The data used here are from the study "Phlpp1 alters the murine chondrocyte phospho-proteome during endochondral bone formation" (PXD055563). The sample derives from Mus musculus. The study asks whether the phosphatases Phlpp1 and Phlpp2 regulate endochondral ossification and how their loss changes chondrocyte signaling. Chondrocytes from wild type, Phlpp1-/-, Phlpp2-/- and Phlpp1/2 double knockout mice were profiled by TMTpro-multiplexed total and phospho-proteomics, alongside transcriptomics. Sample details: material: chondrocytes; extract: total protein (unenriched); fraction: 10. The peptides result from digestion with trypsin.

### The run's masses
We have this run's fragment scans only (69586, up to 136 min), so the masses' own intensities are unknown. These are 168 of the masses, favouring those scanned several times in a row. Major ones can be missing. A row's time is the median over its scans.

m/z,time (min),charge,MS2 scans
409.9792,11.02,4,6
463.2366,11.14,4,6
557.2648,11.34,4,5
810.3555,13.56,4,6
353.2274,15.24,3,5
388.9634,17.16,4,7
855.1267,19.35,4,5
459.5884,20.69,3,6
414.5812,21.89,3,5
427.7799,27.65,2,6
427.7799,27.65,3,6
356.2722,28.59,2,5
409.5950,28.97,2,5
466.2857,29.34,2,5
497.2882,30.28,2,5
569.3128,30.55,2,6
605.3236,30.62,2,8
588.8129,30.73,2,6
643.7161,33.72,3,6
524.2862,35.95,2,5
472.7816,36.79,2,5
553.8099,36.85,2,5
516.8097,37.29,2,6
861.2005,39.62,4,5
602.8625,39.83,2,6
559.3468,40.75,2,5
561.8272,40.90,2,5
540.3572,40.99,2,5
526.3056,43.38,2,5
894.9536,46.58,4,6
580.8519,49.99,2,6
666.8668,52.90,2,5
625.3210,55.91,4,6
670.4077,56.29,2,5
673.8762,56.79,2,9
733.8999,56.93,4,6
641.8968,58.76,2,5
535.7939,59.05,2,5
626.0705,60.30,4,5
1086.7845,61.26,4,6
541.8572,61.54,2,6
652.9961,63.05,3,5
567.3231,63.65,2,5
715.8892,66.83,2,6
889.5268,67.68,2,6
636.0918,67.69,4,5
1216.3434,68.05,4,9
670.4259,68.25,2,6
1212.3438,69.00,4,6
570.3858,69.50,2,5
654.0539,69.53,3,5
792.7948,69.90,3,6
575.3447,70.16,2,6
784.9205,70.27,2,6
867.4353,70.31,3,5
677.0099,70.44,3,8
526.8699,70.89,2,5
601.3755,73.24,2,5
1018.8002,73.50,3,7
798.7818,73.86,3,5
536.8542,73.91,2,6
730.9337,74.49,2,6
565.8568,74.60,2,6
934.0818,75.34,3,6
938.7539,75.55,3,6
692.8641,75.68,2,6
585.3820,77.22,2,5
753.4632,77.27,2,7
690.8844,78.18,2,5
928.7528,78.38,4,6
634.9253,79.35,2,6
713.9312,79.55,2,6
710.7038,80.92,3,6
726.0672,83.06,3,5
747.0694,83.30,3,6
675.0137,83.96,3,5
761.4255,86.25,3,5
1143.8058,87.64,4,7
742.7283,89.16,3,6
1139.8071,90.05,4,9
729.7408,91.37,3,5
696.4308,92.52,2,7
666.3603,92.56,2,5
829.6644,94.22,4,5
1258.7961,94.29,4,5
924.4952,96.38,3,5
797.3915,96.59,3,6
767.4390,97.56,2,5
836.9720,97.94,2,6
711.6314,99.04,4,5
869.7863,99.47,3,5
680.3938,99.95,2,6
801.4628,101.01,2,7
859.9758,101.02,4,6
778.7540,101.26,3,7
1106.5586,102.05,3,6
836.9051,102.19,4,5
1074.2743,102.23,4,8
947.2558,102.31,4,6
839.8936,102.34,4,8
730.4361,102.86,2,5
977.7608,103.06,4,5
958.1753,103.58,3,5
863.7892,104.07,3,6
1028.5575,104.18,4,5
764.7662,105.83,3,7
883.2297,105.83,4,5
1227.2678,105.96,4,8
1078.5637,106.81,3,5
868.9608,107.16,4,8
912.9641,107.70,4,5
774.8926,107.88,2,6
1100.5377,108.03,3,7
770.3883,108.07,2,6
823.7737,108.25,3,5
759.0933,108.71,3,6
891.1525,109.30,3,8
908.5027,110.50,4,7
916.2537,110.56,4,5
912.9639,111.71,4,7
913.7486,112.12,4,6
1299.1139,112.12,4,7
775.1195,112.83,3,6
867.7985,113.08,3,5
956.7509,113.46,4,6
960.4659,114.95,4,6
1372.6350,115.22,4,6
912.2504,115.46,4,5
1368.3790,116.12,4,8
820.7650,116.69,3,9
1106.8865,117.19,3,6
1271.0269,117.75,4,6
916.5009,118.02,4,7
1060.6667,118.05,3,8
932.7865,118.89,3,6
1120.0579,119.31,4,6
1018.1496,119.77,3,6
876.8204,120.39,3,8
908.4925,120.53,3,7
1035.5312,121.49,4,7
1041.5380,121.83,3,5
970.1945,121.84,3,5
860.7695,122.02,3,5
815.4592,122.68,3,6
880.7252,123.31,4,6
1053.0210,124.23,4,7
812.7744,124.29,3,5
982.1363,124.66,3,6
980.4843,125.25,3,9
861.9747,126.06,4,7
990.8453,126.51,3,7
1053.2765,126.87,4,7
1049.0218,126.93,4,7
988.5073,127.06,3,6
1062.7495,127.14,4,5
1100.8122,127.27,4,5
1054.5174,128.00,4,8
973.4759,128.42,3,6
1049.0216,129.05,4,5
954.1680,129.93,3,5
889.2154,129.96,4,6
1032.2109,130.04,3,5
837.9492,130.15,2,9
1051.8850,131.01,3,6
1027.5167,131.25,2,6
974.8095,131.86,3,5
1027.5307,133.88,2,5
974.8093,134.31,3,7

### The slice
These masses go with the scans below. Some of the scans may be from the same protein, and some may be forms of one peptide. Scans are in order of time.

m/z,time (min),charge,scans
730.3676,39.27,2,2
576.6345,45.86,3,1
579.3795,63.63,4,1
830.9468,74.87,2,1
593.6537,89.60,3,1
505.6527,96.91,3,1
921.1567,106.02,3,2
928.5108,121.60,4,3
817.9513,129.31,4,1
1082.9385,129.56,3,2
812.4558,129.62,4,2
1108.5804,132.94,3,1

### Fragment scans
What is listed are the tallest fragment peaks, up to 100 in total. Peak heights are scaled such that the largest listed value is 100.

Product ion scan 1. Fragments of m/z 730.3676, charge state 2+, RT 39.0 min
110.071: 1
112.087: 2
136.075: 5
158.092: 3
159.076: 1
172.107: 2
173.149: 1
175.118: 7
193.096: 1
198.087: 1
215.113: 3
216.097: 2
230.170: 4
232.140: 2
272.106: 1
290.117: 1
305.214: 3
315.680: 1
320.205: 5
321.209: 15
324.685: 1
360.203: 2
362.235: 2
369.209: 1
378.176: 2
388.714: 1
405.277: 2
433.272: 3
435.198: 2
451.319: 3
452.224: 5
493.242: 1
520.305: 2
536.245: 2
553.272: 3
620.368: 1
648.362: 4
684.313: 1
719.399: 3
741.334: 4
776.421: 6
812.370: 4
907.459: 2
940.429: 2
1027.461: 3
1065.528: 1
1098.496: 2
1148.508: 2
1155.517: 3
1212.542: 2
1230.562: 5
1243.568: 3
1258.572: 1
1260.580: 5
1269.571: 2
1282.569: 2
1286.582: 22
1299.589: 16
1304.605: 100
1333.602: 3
Rank 1: [TMTpro]-GASQAGMTGYGR 0.99
Fragment matches: 175.118 is y1 | 232.140 is y2 | 452.224 is y4 | 553.272 is y5 | 684.313 is y6 | 741.334 is y7 | 812.370 is y8 | 940.429 is y9 | 1027.461 is y10 | 1098.496 is y11 | 362.235 is b1 | 433.272 is b2 | 520.305 is b3 | 648.362 is b4 | 719.399 is b5 | 776.421 is b6 | 907.459 is b7 | 1065.528 is b9 | 158.092 is y1-NH3 | 215.113 is y2-NH3 | 378.176 is y3-NH3 | 435.198 is y4-NH3 | 536.245 is y5-NH3 | 405.277 is a2 | 620.368 is a4 | 272.106 is int. GMT-H2O | 290.117 is int. GMT | 112.087 is imm. R-NH3 | 136.075 is imm. Y | 305.214 is intact tag

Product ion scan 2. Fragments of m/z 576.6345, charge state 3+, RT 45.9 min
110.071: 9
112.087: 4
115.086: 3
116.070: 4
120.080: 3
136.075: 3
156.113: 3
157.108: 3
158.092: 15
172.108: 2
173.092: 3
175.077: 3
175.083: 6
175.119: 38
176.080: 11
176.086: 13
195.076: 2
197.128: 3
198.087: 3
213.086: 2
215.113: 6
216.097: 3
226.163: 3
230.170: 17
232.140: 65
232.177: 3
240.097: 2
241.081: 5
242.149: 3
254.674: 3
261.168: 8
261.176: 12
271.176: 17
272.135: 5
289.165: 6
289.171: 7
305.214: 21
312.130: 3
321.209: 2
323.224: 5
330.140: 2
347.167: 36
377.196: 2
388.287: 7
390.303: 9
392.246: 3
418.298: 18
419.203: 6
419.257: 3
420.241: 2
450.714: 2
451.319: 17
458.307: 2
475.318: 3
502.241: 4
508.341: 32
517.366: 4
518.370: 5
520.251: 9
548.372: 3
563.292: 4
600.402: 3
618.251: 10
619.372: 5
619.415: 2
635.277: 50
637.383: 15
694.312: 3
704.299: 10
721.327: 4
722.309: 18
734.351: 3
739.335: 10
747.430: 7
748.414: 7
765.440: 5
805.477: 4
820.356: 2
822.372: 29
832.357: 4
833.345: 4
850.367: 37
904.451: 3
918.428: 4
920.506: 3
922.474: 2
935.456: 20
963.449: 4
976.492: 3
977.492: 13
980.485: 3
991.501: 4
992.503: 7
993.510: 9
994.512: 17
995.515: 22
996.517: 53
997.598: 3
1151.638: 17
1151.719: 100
Rank 1: RDFTDSQLQEGK[TMTpro] 0.99
Fragment matches: 451.319 is y1 | 226.163 is y1++ | 508.341 is y2 | 254.674 is y2++ | 637.383 is y3 | 765.440 is y4 | 272.135 is b2 | 419.203 is b3 | 520.251 is b4 | 635.277 is b5 | 722.309 is b6 | 850.367 is b7 | 963.449 is b8 | 619.372 is y3-H2O | 747.430 is y4-H2O | 748.414 is y4-NH3 | 502.241 is b4-H2O | 618.251 is b5-NH3 | 704.299 is b6-H2O | 832.357 is b7-H2O | 833.345 is b7-NH3 | 694.312 is a6 | 822.372 is a7 | 935.456 is a8 | 112.087 is imm. R-NH3 | 120.080 is imm. F | 305.214 is intact tag

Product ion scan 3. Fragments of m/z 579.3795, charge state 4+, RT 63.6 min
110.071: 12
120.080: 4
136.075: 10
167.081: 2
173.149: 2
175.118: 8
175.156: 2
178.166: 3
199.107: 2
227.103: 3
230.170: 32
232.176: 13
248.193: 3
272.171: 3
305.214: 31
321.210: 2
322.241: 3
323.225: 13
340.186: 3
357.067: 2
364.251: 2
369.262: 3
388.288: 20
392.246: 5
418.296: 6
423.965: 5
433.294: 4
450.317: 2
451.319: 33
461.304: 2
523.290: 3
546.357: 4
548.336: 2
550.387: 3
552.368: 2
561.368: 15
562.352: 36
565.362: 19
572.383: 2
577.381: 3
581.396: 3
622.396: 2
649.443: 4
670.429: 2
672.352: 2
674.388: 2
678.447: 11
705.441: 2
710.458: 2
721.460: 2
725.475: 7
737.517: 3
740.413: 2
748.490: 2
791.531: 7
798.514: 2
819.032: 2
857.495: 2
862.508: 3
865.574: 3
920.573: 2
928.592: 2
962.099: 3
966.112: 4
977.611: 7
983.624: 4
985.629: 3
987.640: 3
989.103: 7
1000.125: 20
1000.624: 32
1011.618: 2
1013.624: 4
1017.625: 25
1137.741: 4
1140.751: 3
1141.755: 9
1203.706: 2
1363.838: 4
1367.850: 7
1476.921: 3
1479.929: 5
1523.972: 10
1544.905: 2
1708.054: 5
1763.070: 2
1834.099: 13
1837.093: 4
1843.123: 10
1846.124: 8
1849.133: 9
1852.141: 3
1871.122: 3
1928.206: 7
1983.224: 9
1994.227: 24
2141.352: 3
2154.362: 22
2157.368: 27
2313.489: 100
Rank 1: [TMTpro]-K[TMTpro]QK[TMTpro]PELLNK[TMTpro] 0.99
Fragment matches: 451.319 is y1 | 565.362 is y2 | 678.447 is y3 | 791.531 is y4 | 920.573 is y5 | 1017.625 is y6 | 737.517 is b1 | 369.262 is b1++ | 865.574 is b2 | 433.294 is b2++ | 649.443 is b3++ | 1523.972 is b5 | 819.032 is b6++ | 546.357 is b6+++ | 548.336 is y2-NH3 | 305.214 is intact tag

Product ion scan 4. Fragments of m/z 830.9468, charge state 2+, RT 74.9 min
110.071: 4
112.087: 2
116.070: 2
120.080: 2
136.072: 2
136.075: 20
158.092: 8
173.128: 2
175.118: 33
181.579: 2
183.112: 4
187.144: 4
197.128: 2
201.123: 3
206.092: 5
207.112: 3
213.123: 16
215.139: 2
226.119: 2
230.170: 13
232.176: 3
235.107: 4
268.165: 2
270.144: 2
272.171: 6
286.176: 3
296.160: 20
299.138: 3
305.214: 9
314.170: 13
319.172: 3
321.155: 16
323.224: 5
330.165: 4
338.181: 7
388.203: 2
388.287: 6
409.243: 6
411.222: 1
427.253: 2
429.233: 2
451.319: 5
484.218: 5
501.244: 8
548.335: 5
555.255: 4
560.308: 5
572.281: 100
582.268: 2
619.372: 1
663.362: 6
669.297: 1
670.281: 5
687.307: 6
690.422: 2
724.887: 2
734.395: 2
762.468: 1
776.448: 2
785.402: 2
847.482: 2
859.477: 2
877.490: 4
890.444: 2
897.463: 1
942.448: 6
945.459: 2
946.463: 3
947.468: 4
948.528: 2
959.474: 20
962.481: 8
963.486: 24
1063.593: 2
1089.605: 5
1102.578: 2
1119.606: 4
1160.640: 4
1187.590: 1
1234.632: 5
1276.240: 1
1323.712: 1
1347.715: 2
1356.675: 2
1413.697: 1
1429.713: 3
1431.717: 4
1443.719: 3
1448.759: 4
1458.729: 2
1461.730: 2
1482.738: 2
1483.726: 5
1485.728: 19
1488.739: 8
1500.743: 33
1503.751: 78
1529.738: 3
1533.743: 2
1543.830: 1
Rank 1: [Acetyl]-AVTLDK[TMTpro]DAYYR 0.99
Fragment matches: 175.118 is y1 | 338.181 is y2 | 501.244 is y3 | 572.281 is y4 | 687.307 is y5 | 1119.606 is y6 | 560.308 is y6++ | 1234.632 is y7 | 1347.715 is y8 | 1448.759 is y9 | 724.887 is y9++ | 213.123 is b2 | 314.170 is b3 | 427.253 is b4 | 1089.605 is b7 | 1160.640 is b8 | 1323.712 is b9 | 158.092 is y1-NH3 | 321.155 is y2-NH3 | 484.218 is y3-NH3 | 555.255 is y4-NH3 | 669.297 is y5-H2O | 670.281 is y5-NH3 | 1102.578 is y6-NH3 | 296.160 is b3-H2O | 409.243 is b4-H2O | 286.176 is a3 | 173.128 is int. VT-CO | 183.112 is int. VT-H2O | 187.144 is int. TL-CO | 197.128 is int. TL-H2O | 201.123 is int. VT | 207.112 is int. AY-CO | 215.139 is int. TL | 235.107 is int. AY | 330.165 is int. TLD | 429.233 is int. VTLD | 548.335 is int. DK[TMTpro] | 619.372 is int. K[TMTpro]DA | 663.362 is int. DK[TMTpro]D | 734.395 is int. DK[TMTpro]DA | 762.468 is int. TLDK[TMTpro] | 776.448 is int. LDK[TMTpro]D | 112.087 is imm. R-NH3 | 136.075 is imm. Y | 305.214 is intact tag

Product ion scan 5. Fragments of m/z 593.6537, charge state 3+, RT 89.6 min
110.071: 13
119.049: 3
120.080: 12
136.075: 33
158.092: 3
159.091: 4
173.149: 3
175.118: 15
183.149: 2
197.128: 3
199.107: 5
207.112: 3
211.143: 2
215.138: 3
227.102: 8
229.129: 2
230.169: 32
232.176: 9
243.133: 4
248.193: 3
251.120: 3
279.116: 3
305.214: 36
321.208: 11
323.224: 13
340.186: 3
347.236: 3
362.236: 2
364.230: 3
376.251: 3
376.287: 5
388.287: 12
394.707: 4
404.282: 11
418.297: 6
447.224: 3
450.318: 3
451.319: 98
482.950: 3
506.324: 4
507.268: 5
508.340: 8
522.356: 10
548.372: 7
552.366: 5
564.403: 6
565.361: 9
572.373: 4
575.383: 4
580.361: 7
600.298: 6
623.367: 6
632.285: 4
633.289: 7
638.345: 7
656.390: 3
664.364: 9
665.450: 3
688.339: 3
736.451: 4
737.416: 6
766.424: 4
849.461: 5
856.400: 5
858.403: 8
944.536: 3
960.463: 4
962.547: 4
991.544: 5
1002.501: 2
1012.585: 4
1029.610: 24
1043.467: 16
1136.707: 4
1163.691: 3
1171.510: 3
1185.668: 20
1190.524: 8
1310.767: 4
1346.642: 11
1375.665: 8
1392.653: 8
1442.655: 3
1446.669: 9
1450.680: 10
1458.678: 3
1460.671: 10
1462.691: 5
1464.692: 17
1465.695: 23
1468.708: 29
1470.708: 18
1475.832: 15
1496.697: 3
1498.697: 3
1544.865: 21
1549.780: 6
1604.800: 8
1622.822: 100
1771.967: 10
Rank 1: [TMTpro]-VMEIVDADEK[TMTpro] and a sodium ion in place of a proton (+21.982 Da), position not fixed by the fragments 0.90
Fragment matches: 451.319 is y1 | 580.361 is y2 | 394.707 is y4++ | 1002.501 is y6 | 1375.665 is y9 | 688.339 is y9++ | 404.282 is b1 | 664.364 is b3 | 991.544 is b6 | 376.287 is a1 | 305.214 is intact tag

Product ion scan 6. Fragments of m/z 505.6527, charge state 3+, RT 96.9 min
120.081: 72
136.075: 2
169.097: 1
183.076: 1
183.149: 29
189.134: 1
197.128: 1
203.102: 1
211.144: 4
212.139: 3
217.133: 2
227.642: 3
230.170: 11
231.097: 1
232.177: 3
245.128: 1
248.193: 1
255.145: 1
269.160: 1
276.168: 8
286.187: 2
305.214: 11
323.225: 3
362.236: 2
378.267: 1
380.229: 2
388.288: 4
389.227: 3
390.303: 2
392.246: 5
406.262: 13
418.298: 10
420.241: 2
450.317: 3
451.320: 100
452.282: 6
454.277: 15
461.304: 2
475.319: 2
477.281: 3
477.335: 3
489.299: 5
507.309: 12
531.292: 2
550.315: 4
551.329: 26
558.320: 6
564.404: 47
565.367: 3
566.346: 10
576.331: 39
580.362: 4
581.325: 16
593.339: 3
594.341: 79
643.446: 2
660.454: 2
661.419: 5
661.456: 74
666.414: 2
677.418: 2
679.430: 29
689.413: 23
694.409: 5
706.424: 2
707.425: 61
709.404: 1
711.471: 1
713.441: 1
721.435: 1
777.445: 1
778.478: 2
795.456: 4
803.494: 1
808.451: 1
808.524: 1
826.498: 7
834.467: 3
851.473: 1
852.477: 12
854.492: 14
Rank 1: [TMTpro]-TTSLFPIK[TMTpro] 0.99
Fragment matches: 451.320 is y1 | 564.404 is y2 | 661.456 is y3 | 808.524 is y4 | 461.304 is y5++ | 406.262 is b1 | 507.309 is b2 | 594.341 is b3 | 707.425 is b4 | 854.492 is b5 | 643.446 is y3-H2O | 489.299 is b2-H2O | 576.331 is b3-H2O | 689.413 is b4-H2O | 378.267 is a1 | 566.346 is a3 | 679.430 is a4 | 826.498 is a5 | 183.149 is int. PI-CO | 211.144 is int. PI | 217.133 is int. FP-CO | 245.128 is int. FP | 120.081 is imm. F | 305.214 is intact tag

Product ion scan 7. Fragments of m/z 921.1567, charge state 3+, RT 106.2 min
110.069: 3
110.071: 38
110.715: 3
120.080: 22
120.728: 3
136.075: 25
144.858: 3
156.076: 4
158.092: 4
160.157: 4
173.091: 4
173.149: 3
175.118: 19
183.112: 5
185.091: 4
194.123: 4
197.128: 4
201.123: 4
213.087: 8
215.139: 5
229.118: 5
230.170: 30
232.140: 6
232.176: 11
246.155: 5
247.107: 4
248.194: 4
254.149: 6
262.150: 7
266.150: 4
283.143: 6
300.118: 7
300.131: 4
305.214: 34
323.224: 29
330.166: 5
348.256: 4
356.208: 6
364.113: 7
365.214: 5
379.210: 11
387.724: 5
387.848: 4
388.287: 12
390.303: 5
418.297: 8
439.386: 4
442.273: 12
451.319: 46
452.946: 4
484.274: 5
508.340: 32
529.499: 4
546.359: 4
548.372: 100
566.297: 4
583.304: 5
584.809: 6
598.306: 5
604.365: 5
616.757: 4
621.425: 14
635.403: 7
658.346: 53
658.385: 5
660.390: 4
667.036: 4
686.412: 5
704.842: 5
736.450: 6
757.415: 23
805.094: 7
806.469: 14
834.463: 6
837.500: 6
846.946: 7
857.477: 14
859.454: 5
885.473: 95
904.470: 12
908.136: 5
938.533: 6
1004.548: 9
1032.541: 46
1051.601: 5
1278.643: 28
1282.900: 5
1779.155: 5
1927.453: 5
Rank 1: [TMTpro]-HTDVQFYTEVGEITTDLGK[TMTpro] 0.99
Fragment matches: 451.319 is y1 | 508.340 is y2 | 621.425 is y3 | 736.450 is y4 | 837.500 is y5 | 442.273 is b1 | 658.346 is b3 | 757.415 is b4 | 379.210 is b4++ | 885.473 is b5 | 1032.541 is b6 | 598.306 is b7++ | 1278.643 is b8-H2O | 704.842 is b9-NH3++ | 857.477 is a5 | 1004.548 is a6 | 197.128 is int. IT-H2O | 201.123 is int. EV-CO | 215.139 is int. IT | 229.118 is int. EV | 330.166 is int. TEV | 110.071 is imm. H | 120.080 is imm. F | 136.075 is imm. Y | 305.214 is intact tag

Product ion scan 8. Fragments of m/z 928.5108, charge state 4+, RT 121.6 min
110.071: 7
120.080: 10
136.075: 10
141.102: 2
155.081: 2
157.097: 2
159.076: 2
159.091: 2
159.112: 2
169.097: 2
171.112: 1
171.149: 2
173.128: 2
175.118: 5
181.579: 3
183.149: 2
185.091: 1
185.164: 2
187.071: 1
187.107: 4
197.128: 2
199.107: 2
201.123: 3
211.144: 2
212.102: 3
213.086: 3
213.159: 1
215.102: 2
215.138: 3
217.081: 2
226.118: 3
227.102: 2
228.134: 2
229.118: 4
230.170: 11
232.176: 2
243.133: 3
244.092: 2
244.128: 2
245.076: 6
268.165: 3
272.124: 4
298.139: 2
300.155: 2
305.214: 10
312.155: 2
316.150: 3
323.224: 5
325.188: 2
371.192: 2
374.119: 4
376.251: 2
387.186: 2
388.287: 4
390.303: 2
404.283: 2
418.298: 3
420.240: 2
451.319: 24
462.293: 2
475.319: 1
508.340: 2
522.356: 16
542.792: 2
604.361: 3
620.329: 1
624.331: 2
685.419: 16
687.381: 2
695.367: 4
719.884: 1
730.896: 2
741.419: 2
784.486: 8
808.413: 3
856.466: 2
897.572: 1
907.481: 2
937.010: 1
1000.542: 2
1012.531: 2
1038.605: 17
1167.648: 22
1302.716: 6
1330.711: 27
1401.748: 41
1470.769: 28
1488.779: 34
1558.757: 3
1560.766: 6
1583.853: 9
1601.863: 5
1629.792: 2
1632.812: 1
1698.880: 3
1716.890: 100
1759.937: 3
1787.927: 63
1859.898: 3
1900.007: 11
Rank 1: [TMTpro]-K[TMTpro]GEDEYASIDAIVVSVGVDEEIVYAK[TMTpro] 0.99
Fragment matches: 451.319 is y1 | 522.356 is y2 | 685.419 is y3 | 784.486 is y4 | 897.572 is y5 | 856.466 is y13++ | 462.293 is b3++ | 1038.605 is b4 | 1167.648 is b5 | 1330.711 is b6 | 1401.748 is b7 | 1488.779 is b8 | 1601.863 is b9 | 1716.890 is b10 | 1787.927 is b11 | 1000.542 is b13++ | 1470.769 is b8-H2O | 1583.853 is b9-H2O | 1698.880 is b10-H2O | 1302.716 is a6 | 1759.937 is a11 | 157.097 is int. VG | 159.076 is int. AS | 159.112 is int. VS-CO | 169.097 is int. VS-H2O | 173.128 is int. SI-CO | 185.164 is int. IV-CO | 187.071 is int. GE | 187.107 is int. VS | 201.123 is int. SI | 213.159 is int. IV | 215.102 is int. VD | 215.138 is int. EI-CO | 217.081 is int. ED-CO | 226.118 is int. SVG-H2O | 229.118 is int. ID | 243.133 is int. EI | 244.128 is int. SVG | 245.076 is int. ED | 272.124 is int. GVD | 298.139 is int. SID-H2O | 300.155 is int. IDA | 316.150 is int. SID | 371.192 is int. VGVD | 374.119 is int. EDE | 387.186 is int. ASID | 136.075 is imm. Y | 305.214 is intact tag

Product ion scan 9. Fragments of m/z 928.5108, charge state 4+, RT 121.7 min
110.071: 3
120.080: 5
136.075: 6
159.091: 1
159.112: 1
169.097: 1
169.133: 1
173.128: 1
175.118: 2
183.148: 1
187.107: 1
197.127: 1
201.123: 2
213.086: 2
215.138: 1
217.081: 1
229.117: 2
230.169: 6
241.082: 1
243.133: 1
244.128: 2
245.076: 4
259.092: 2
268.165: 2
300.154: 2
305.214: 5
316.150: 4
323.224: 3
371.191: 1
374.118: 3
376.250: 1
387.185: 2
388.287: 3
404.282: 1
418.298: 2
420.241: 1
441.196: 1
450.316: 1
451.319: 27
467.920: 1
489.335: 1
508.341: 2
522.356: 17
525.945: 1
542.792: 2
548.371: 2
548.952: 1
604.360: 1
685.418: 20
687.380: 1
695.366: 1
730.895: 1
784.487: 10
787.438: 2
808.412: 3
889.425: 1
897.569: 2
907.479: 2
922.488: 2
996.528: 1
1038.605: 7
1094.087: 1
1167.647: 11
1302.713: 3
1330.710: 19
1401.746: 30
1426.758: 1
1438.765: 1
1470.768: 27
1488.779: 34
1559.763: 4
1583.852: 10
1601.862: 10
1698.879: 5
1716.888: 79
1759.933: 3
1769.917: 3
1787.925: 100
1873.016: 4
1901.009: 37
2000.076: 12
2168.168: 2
The same precursor as scan 8 and at about the same time. The peaks in common include scan 8's b9, b10, b11, y1, y2, y3, y4 and y5.
Rank 1: [TMTpro]-K[TMTpro]GEDEYASIDAIVVSVGVDEEIVYAK[TMTpro] 0.99
Fragment matches: 451.319 is y1 | 522.356 is y2 | 685.418 is y3 | 784.487 is y4 | 897.569 is y5 | 1426.758 is y10 | 1038.605 is b4 | 1167.647 is b5 | 1330.710 is b6 | 1401.746 is b7 | 1488.779 is b8 | 1601.862 is b9 | 1716.888 is b10 | 1787.925 is b11 | 1901.009 is b12 | 2000.076 is b13 | 1470.768 is b8-H2O | 1583.852 is b9-H2O | 1698.879 is b10-H2O | 1769.917 is b11-H2O | 2168.168 is b15-H2O | 1302.713 is a6 | 1759.933 is a11 | 1873.016 is a12 | 159.112 is int. VS-CO | 169.097 is int. VS-H2O | 173.128 is int. SI-CO | 187.107 is int. VS | 201.123 is int. SI | 215.138 is int. EI-CO | 217.081 is int. ED-CO | 229.117 is int. ID | 241.082 is int. EE-H2O | 243.133 is int. EI | 244.128 is int. SVG | 245.076 is int. ED | 259.092 is int. EE | 300.154 is int. IDA | 316.150 is int. SID | 371.191 is int. VGVD | 374.118 is int. EDE | 387.185 is int. ASID | 136.075 is imm. Y | 305.214 is intact tag

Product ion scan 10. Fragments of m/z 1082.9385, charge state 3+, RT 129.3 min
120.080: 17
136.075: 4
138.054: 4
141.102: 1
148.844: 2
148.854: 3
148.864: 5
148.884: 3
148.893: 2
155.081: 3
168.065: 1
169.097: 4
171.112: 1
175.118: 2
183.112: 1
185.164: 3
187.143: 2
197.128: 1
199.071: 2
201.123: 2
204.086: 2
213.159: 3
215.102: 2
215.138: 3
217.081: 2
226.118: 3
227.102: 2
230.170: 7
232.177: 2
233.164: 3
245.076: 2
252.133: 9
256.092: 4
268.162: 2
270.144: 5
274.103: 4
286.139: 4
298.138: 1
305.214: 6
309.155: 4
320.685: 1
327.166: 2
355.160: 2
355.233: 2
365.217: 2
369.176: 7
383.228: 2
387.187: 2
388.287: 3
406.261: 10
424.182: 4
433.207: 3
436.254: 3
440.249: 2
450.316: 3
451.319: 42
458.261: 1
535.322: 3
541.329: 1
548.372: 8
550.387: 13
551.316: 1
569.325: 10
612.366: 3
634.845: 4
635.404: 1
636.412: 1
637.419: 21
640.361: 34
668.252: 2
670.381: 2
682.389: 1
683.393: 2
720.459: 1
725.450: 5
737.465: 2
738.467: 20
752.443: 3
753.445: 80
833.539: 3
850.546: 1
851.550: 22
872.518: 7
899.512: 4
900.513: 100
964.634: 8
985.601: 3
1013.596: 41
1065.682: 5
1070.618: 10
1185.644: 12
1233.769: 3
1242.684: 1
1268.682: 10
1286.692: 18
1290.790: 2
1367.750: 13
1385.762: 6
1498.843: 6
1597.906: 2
Rank 1: [TMTpro]-TYALFIGDTVLVDEDGPATILTSVK[TMTpro] 0.99
Fragment matches: 451.319 is y1 | 550.387 is y2 | 637.419 is y3 | 738.467 is y4 | 851.550 is y5 | 964.634 is y6 | 1065.682 is y7 | 1233.769 is y9 | 1290.790 is y10 | 406.261 is b1 | 569.325 is b2 | 640.361 is b3 | 753.445 is b4 | 900.513 is b5 | 1013.596 is b6 | 1070.618 is b7 | 1185.644 is b8 | 1286.692 is b9 | 1385.762 is b10 | 1498.843 is b11 | 1597.906 is b12 | 720.459 is y4-H2O | 833.539 is y5-H2O | 551.316 is b2-H2O | 1268.682 is b9-H2O | 1367.750 is b10-H2O | 541.329 is a2 | 612.366 is a3 | 725.450 is a4 | 872.518 is a5 | 985.601 is a6 | 141.102 is int. PA-CO | 155.081 is int. GP | 169.097 is int. PA | 171.112 is int. IG | 183.112 is int. TV-H2O | 185.164 is int. VL-CO | 187.143 is int. TI-CO | 197.128 is int. TI-H2O | 199.071 is int. DT-H2O | 201.123 is int. TV | 213.159 is int. VL | 215.102 is int. VD | 215.138 is int. TI | 217.081 is int. DT | 226.118 is int. GPA | 245.076 is int. DE | 252.133 is int. PAT-H2O | 256.092 is int. GDT-H2O | 270.144 is int. PAT | 274.103 is int. GDT | 286.139 is int. IGD | 327.166 is int. GPAT | 383.228 is int. PATI | 387.187 is int. IGDT | 433.207 is int. FIGD | 120.080 is imm. F | 136.075 is imm. Y | 305.214 is intact tag

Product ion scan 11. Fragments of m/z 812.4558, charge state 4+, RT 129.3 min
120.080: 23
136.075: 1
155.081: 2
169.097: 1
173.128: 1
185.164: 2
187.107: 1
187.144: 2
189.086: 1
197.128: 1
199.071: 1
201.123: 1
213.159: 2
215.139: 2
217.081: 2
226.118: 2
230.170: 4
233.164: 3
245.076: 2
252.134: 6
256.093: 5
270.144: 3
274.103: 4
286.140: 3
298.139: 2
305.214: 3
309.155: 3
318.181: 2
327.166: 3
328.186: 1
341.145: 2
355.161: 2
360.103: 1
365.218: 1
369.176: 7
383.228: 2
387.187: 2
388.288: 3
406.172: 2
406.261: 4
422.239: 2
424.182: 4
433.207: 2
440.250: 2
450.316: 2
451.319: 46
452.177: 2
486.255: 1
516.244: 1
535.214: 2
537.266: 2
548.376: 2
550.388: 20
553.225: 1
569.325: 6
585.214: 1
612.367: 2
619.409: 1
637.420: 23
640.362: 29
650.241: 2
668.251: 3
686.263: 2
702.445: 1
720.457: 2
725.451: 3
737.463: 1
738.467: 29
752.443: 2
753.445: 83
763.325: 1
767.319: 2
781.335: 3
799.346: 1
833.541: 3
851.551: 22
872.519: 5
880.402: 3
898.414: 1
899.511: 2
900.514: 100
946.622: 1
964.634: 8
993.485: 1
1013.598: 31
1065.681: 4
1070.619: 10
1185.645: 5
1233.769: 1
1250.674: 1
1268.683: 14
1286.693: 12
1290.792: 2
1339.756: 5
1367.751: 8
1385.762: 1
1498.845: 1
Same neutral mass as scan 10, in a different charge state and at about the same time. Shared peaks include scan 10's y2, y3, y4, y5, y6, y7, y9 and y10.
Rank 1: [TMTpro]-TYALFIGDTVLVDEDGPATILTSVK[TMTpro] 0.99
Fragment matches: 451.319 is y1 | 550.388 is y2 | 637.420 is y3 | 738.467 is y4 | 851.551 is y5 | 964.634 is y6 | 1065.681 is y7 | 1233.769 is y9 | 1290.792 is y10 | 406.261 is b1 | 569.325 is b2 | 640.362 is b3 | 753.445 is b4 | 900.514 is b5 | 1013.598 is b6 | 1070.619 is b7 | 1185.645 is b8 | 1286.693 is b9 | 1385.762 is b10 | 1498.845 is b11 | 619.409 is y3-H2O | 720.457 is y4-H2O | 833.541 is y5-H2O | 946.622 is y6-H2O | 1268.683 is b9-H2O | 1367.751 is b10-H2O | 612.367 is a3 | 725.451 is a4 | 872.519 is a5 | 155.081 is int. GP | 169.097 is int. PA | 173.128 is int. TV-CO | 185.164 is int. VL-CO | 187.107 is int. SV | 187.144 is int. TI-CO | 189.086 is int. TS | 197.128 is int. TI-H2O | 199.071 is int. DT-H2O | 201.123 is int. TV | 213.159 is int. VL | 215.139 is int. TI | 217.081 is int. DT | 226.118 is int. GPA | 245.076 is int. DE | 252.134 is int. PAT-H2O | 256.093 is int. GDT-H2O | 270.144 is int. PAT | 274.103 is int. GDT | 286.140 is int. IGD | 318.181 is int. FIG | 327.166 is int. GPAT | 328.186 is int. LVD | 341.145 is int. DGPA | 360.103 is int. DED | 383.228 is int. PATI | 387.187 is int. IGDT | 433.207 is int. FIGD | 120.080 is imm. F | 136.075 is imm. Y | 305.214 is intact tag

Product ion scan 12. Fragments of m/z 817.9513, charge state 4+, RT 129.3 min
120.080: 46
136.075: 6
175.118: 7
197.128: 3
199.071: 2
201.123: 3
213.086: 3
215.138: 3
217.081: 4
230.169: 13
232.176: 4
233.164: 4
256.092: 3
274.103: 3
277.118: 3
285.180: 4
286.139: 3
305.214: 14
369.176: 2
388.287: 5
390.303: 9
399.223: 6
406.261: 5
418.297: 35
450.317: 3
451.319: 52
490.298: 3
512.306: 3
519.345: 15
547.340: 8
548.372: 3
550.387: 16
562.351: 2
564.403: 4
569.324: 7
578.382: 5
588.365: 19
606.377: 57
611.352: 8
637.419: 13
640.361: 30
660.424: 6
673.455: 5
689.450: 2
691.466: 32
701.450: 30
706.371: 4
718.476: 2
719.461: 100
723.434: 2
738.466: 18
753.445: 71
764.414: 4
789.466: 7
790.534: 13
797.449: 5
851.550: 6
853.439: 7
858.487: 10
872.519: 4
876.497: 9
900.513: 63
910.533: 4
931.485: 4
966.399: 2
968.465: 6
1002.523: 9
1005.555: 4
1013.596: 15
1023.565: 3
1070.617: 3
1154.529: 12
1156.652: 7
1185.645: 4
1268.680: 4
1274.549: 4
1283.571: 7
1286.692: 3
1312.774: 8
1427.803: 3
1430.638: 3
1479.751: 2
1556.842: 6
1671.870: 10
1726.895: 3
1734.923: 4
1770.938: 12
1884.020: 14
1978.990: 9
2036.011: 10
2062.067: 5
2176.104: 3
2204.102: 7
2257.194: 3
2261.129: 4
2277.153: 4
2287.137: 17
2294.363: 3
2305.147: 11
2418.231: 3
Compared with scan 11, this peptide measures about 21.98 Da heavier. Recurring here: scan 11's b7, b8, b9, y1, y2, y3, y4 and y5.
Rank 1: [TMTpro]-TYALFIGDTVLVDEDGPATILTSVK[TMTpro] with a sodium ion in place of a proton (+21.982 Da) (unlocalised) 0.90
Fragment matches: 451.319 is y1 | 550.387 is y2 | 637.419 is y3 | 738.466 is y4 | 851.550 is y5 | 1427.803 is y11 | 1556.842 is y12 | 1671.870 is y13 | 1770.938 is y14 | 1884.020 is y15 | 406.261 is b1 | 569.324 is b2 | 640.361 is b3 | 753.445 is b4 | 900.513 is b5 | 1013.596 is b6 | 1070.617 is b7 | 1185.645 is b8 | 1286.692 is b9 | 1978.990 is b15 | 2036.011 is b16 | 2204.102 is b18 | 2305.147 is b19 | 2418.231 is b20 | 1268.680 is b9-H2O | 2287.137 is b19-H2O | 872.519 is a5 | 2176.104 is a18 | 2277.153 is a19 | 197.128 is int. TI-H2O | 199.071 is int. DT-H2O | 201.123 is int. TV | 215.138 is int. TI | 217.081 is int. DT | 256.092 is int. GDT-H2O | 274.103 is int. GDT | 286.139 is int. IGD | 120.080 is imm. F | 136.075 is imm. Y | 305.214 is intact tag

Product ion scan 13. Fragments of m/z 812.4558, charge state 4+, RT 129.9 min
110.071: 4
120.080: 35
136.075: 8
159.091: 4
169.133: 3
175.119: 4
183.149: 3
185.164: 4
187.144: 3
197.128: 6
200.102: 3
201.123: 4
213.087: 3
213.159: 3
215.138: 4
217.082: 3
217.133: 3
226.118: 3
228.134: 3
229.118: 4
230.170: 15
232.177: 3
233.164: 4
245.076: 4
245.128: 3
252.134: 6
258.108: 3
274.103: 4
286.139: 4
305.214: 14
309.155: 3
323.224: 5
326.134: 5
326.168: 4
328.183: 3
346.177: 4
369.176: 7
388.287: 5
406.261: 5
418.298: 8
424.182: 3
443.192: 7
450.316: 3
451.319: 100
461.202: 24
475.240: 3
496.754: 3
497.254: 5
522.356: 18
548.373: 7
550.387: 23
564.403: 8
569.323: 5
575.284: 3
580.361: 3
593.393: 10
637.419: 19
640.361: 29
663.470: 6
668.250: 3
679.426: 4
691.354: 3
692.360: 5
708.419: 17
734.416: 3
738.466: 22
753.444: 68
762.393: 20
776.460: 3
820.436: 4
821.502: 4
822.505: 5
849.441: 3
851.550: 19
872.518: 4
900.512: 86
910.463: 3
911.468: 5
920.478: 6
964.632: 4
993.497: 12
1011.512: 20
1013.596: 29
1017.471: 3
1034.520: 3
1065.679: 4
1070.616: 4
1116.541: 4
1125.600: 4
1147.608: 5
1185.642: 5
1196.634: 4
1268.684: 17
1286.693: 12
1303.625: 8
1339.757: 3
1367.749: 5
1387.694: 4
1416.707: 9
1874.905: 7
Same precursor as scan 11. Shared peaks include that scan's b9, y1, y2, y3, y4, y5, y6 and y7.
Rank 1: [TMTpro]-TYALFIGDTVLVDEDGPATILTSVK[TMTpro] 0.99
Fragment matches: 451.319 is y1 | 550.387 is y2 | 637.419 is y3 | 738.466 is y4 | 851.550 is y5 | 964.632 is y6 | 1065.679 is y7 | 406.261 is b1 | 569.323 is b2 | 640.361 is b3 | 753.444 is b4 | 900.512 is b5 | 1013.596 is b6 | 1070.616 is b7 | 1185.642 is b8 | 1286.693 is b9 | 1268.684 is b9-H2O | 1367.749 is b10-H2O | 872.518 is a5 | 185.164 is int. VL-CO | 187.144 is int. TI-CO | 197.128 is int. TI-H2O | 201.123 is int. TV | 213.159 is int. VL | 215.138 is int. TI | 217.082 is int. DT | 226.118 is int. GPA | 245.076 is int. DE | 274.103 is int. GDT | 286.139 is int. IGD | 328.183 is int. LVD | 120.080 is imm. F | 136.075 is imm. Y | 305.214 is intact tag

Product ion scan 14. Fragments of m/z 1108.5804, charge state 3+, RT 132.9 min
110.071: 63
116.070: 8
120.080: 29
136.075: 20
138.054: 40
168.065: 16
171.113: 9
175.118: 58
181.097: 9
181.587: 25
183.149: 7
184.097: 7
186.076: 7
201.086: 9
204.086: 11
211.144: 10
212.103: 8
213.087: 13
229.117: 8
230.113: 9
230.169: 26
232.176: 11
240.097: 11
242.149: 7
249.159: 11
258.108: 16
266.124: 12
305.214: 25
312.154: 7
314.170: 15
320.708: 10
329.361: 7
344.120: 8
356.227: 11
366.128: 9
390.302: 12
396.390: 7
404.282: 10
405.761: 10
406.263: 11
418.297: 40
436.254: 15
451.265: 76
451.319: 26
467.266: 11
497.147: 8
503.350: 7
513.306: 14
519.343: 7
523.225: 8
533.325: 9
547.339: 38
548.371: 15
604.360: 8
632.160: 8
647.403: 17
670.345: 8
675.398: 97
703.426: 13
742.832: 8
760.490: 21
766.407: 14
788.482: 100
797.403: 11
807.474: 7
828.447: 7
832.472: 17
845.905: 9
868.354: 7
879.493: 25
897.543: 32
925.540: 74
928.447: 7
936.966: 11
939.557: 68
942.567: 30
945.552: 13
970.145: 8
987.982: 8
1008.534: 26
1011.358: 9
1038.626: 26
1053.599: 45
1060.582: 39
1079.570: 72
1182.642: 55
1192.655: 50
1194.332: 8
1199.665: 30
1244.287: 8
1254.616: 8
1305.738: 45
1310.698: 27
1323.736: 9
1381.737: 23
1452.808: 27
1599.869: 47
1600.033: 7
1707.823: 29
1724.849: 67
Rank 1: [TMTpro]-IEQLHQEQANNDFFLLAELLSDYIR 0.99
Fragment matches: 175.118 is y1 | 451.265 is y3 | 766.407 is y6 | 879.493 is y7 | 1008.534 is y8 | 1079.570 is y9 | 1192.655 is y10 | 1305.738 is y11 | 1452.808 is y12 | 1599.869 is y13 | 418.297 is b1 | 547.339 is b2 | 675.398 is b3 | 788.482 is b4 | 925.540 is b5 | 1053.599 is b6 | 1182.642 is b7 | 1310.698 is b8 | 1381.737 is b9 | 1724.849 is b12 | 1707.823 is b12-NH3 | 390.302 is a1 | 519.343 is a2 | 647.403 is a3 | 760.490 is a4 | 897.543 is a5 | 201.086 is int. AE | 230.113 is int. EQ-CO | 240.097 is int. EQ-H2O | 242.149 is int. QL | 258.108 is int. EQ | 266.124 is int. HQ | 314.170 is int. LAE | 344.120 is int. NND | 366.128 is int. SDY | 523.225 is int. HQEQ | 110.071 is imm. H | 120.080 is imm. F | 136.075 is imm. Y | 305.214 is intact tag

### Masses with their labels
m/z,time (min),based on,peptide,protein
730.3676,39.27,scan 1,[TMTpro]-GASQAGMTGYGR,Tagln
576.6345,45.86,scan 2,RDFTDSQLQEGK[TMTpro],Tagln
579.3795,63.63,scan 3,[TMTpro]-K[TMTpro]QK[TMTpro]PELLNK[TMTpro],Supt16h
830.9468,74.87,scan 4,[Acetyl]-AVTLDK[TMTpro]DAYYR,Supt16h
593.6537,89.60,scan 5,[TMTpro]-VMEIVDADEK[TMTpro] with a sodium ion in place of a proton (+21.982 Da); the site is not settled,Supt16h
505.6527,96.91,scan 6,[TMTpro]-TTSLFPIK[TMTpro],Snx1
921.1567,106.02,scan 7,[TMTpro]-HTDVQFYTEVGEITTDLGK[TMTpro],Supt16h
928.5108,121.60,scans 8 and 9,[TMTpro]-K[TMTpro]GEDEYASIDAIVVSVGVDEEIVYAK[TMTpro],Supt16h
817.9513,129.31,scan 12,[TMTpro]-TYALFIGDTVLVDEDGPATILTSVK[TMTpro] + a sodium ion in place of a proton (+21.982 Da) (site open),Supt16h
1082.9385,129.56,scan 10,[TMTpro]-TYALFIGDTVLVDEDGPATILTSVK[TMTpro],Supt16h
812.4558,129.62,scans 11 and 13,[TMTpro]-TYALFIGDTVLVDEDGPATILTSVK[TMTpro],Supt16h
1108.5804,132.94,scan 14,[TMTpro]-IEQLHQEQANNDFFLLAELLSDYIR,a variant or close relative of Snx1

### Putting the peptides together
- Scans 1 and 2: 2 peptides of Transgelin (Tagln, P37804). These scans cover residues 161-172 and 184-195 of its 201 residues.
- Scans 3, 4, 5, 7, 8, 9, 10, 11, 12 and 13: 6 peptides of FACT complex subunit SPT16 (Supt16h, Q920B9). These scans cover residues 2-12, 23-48, 202-211, 335-343, 398-422 and 735-753 of its 1047 residues.
- Scans 6 and 14: 2 peptides of Sorting nexin-1 (Snx1, Q9WV80) or of its close relatives.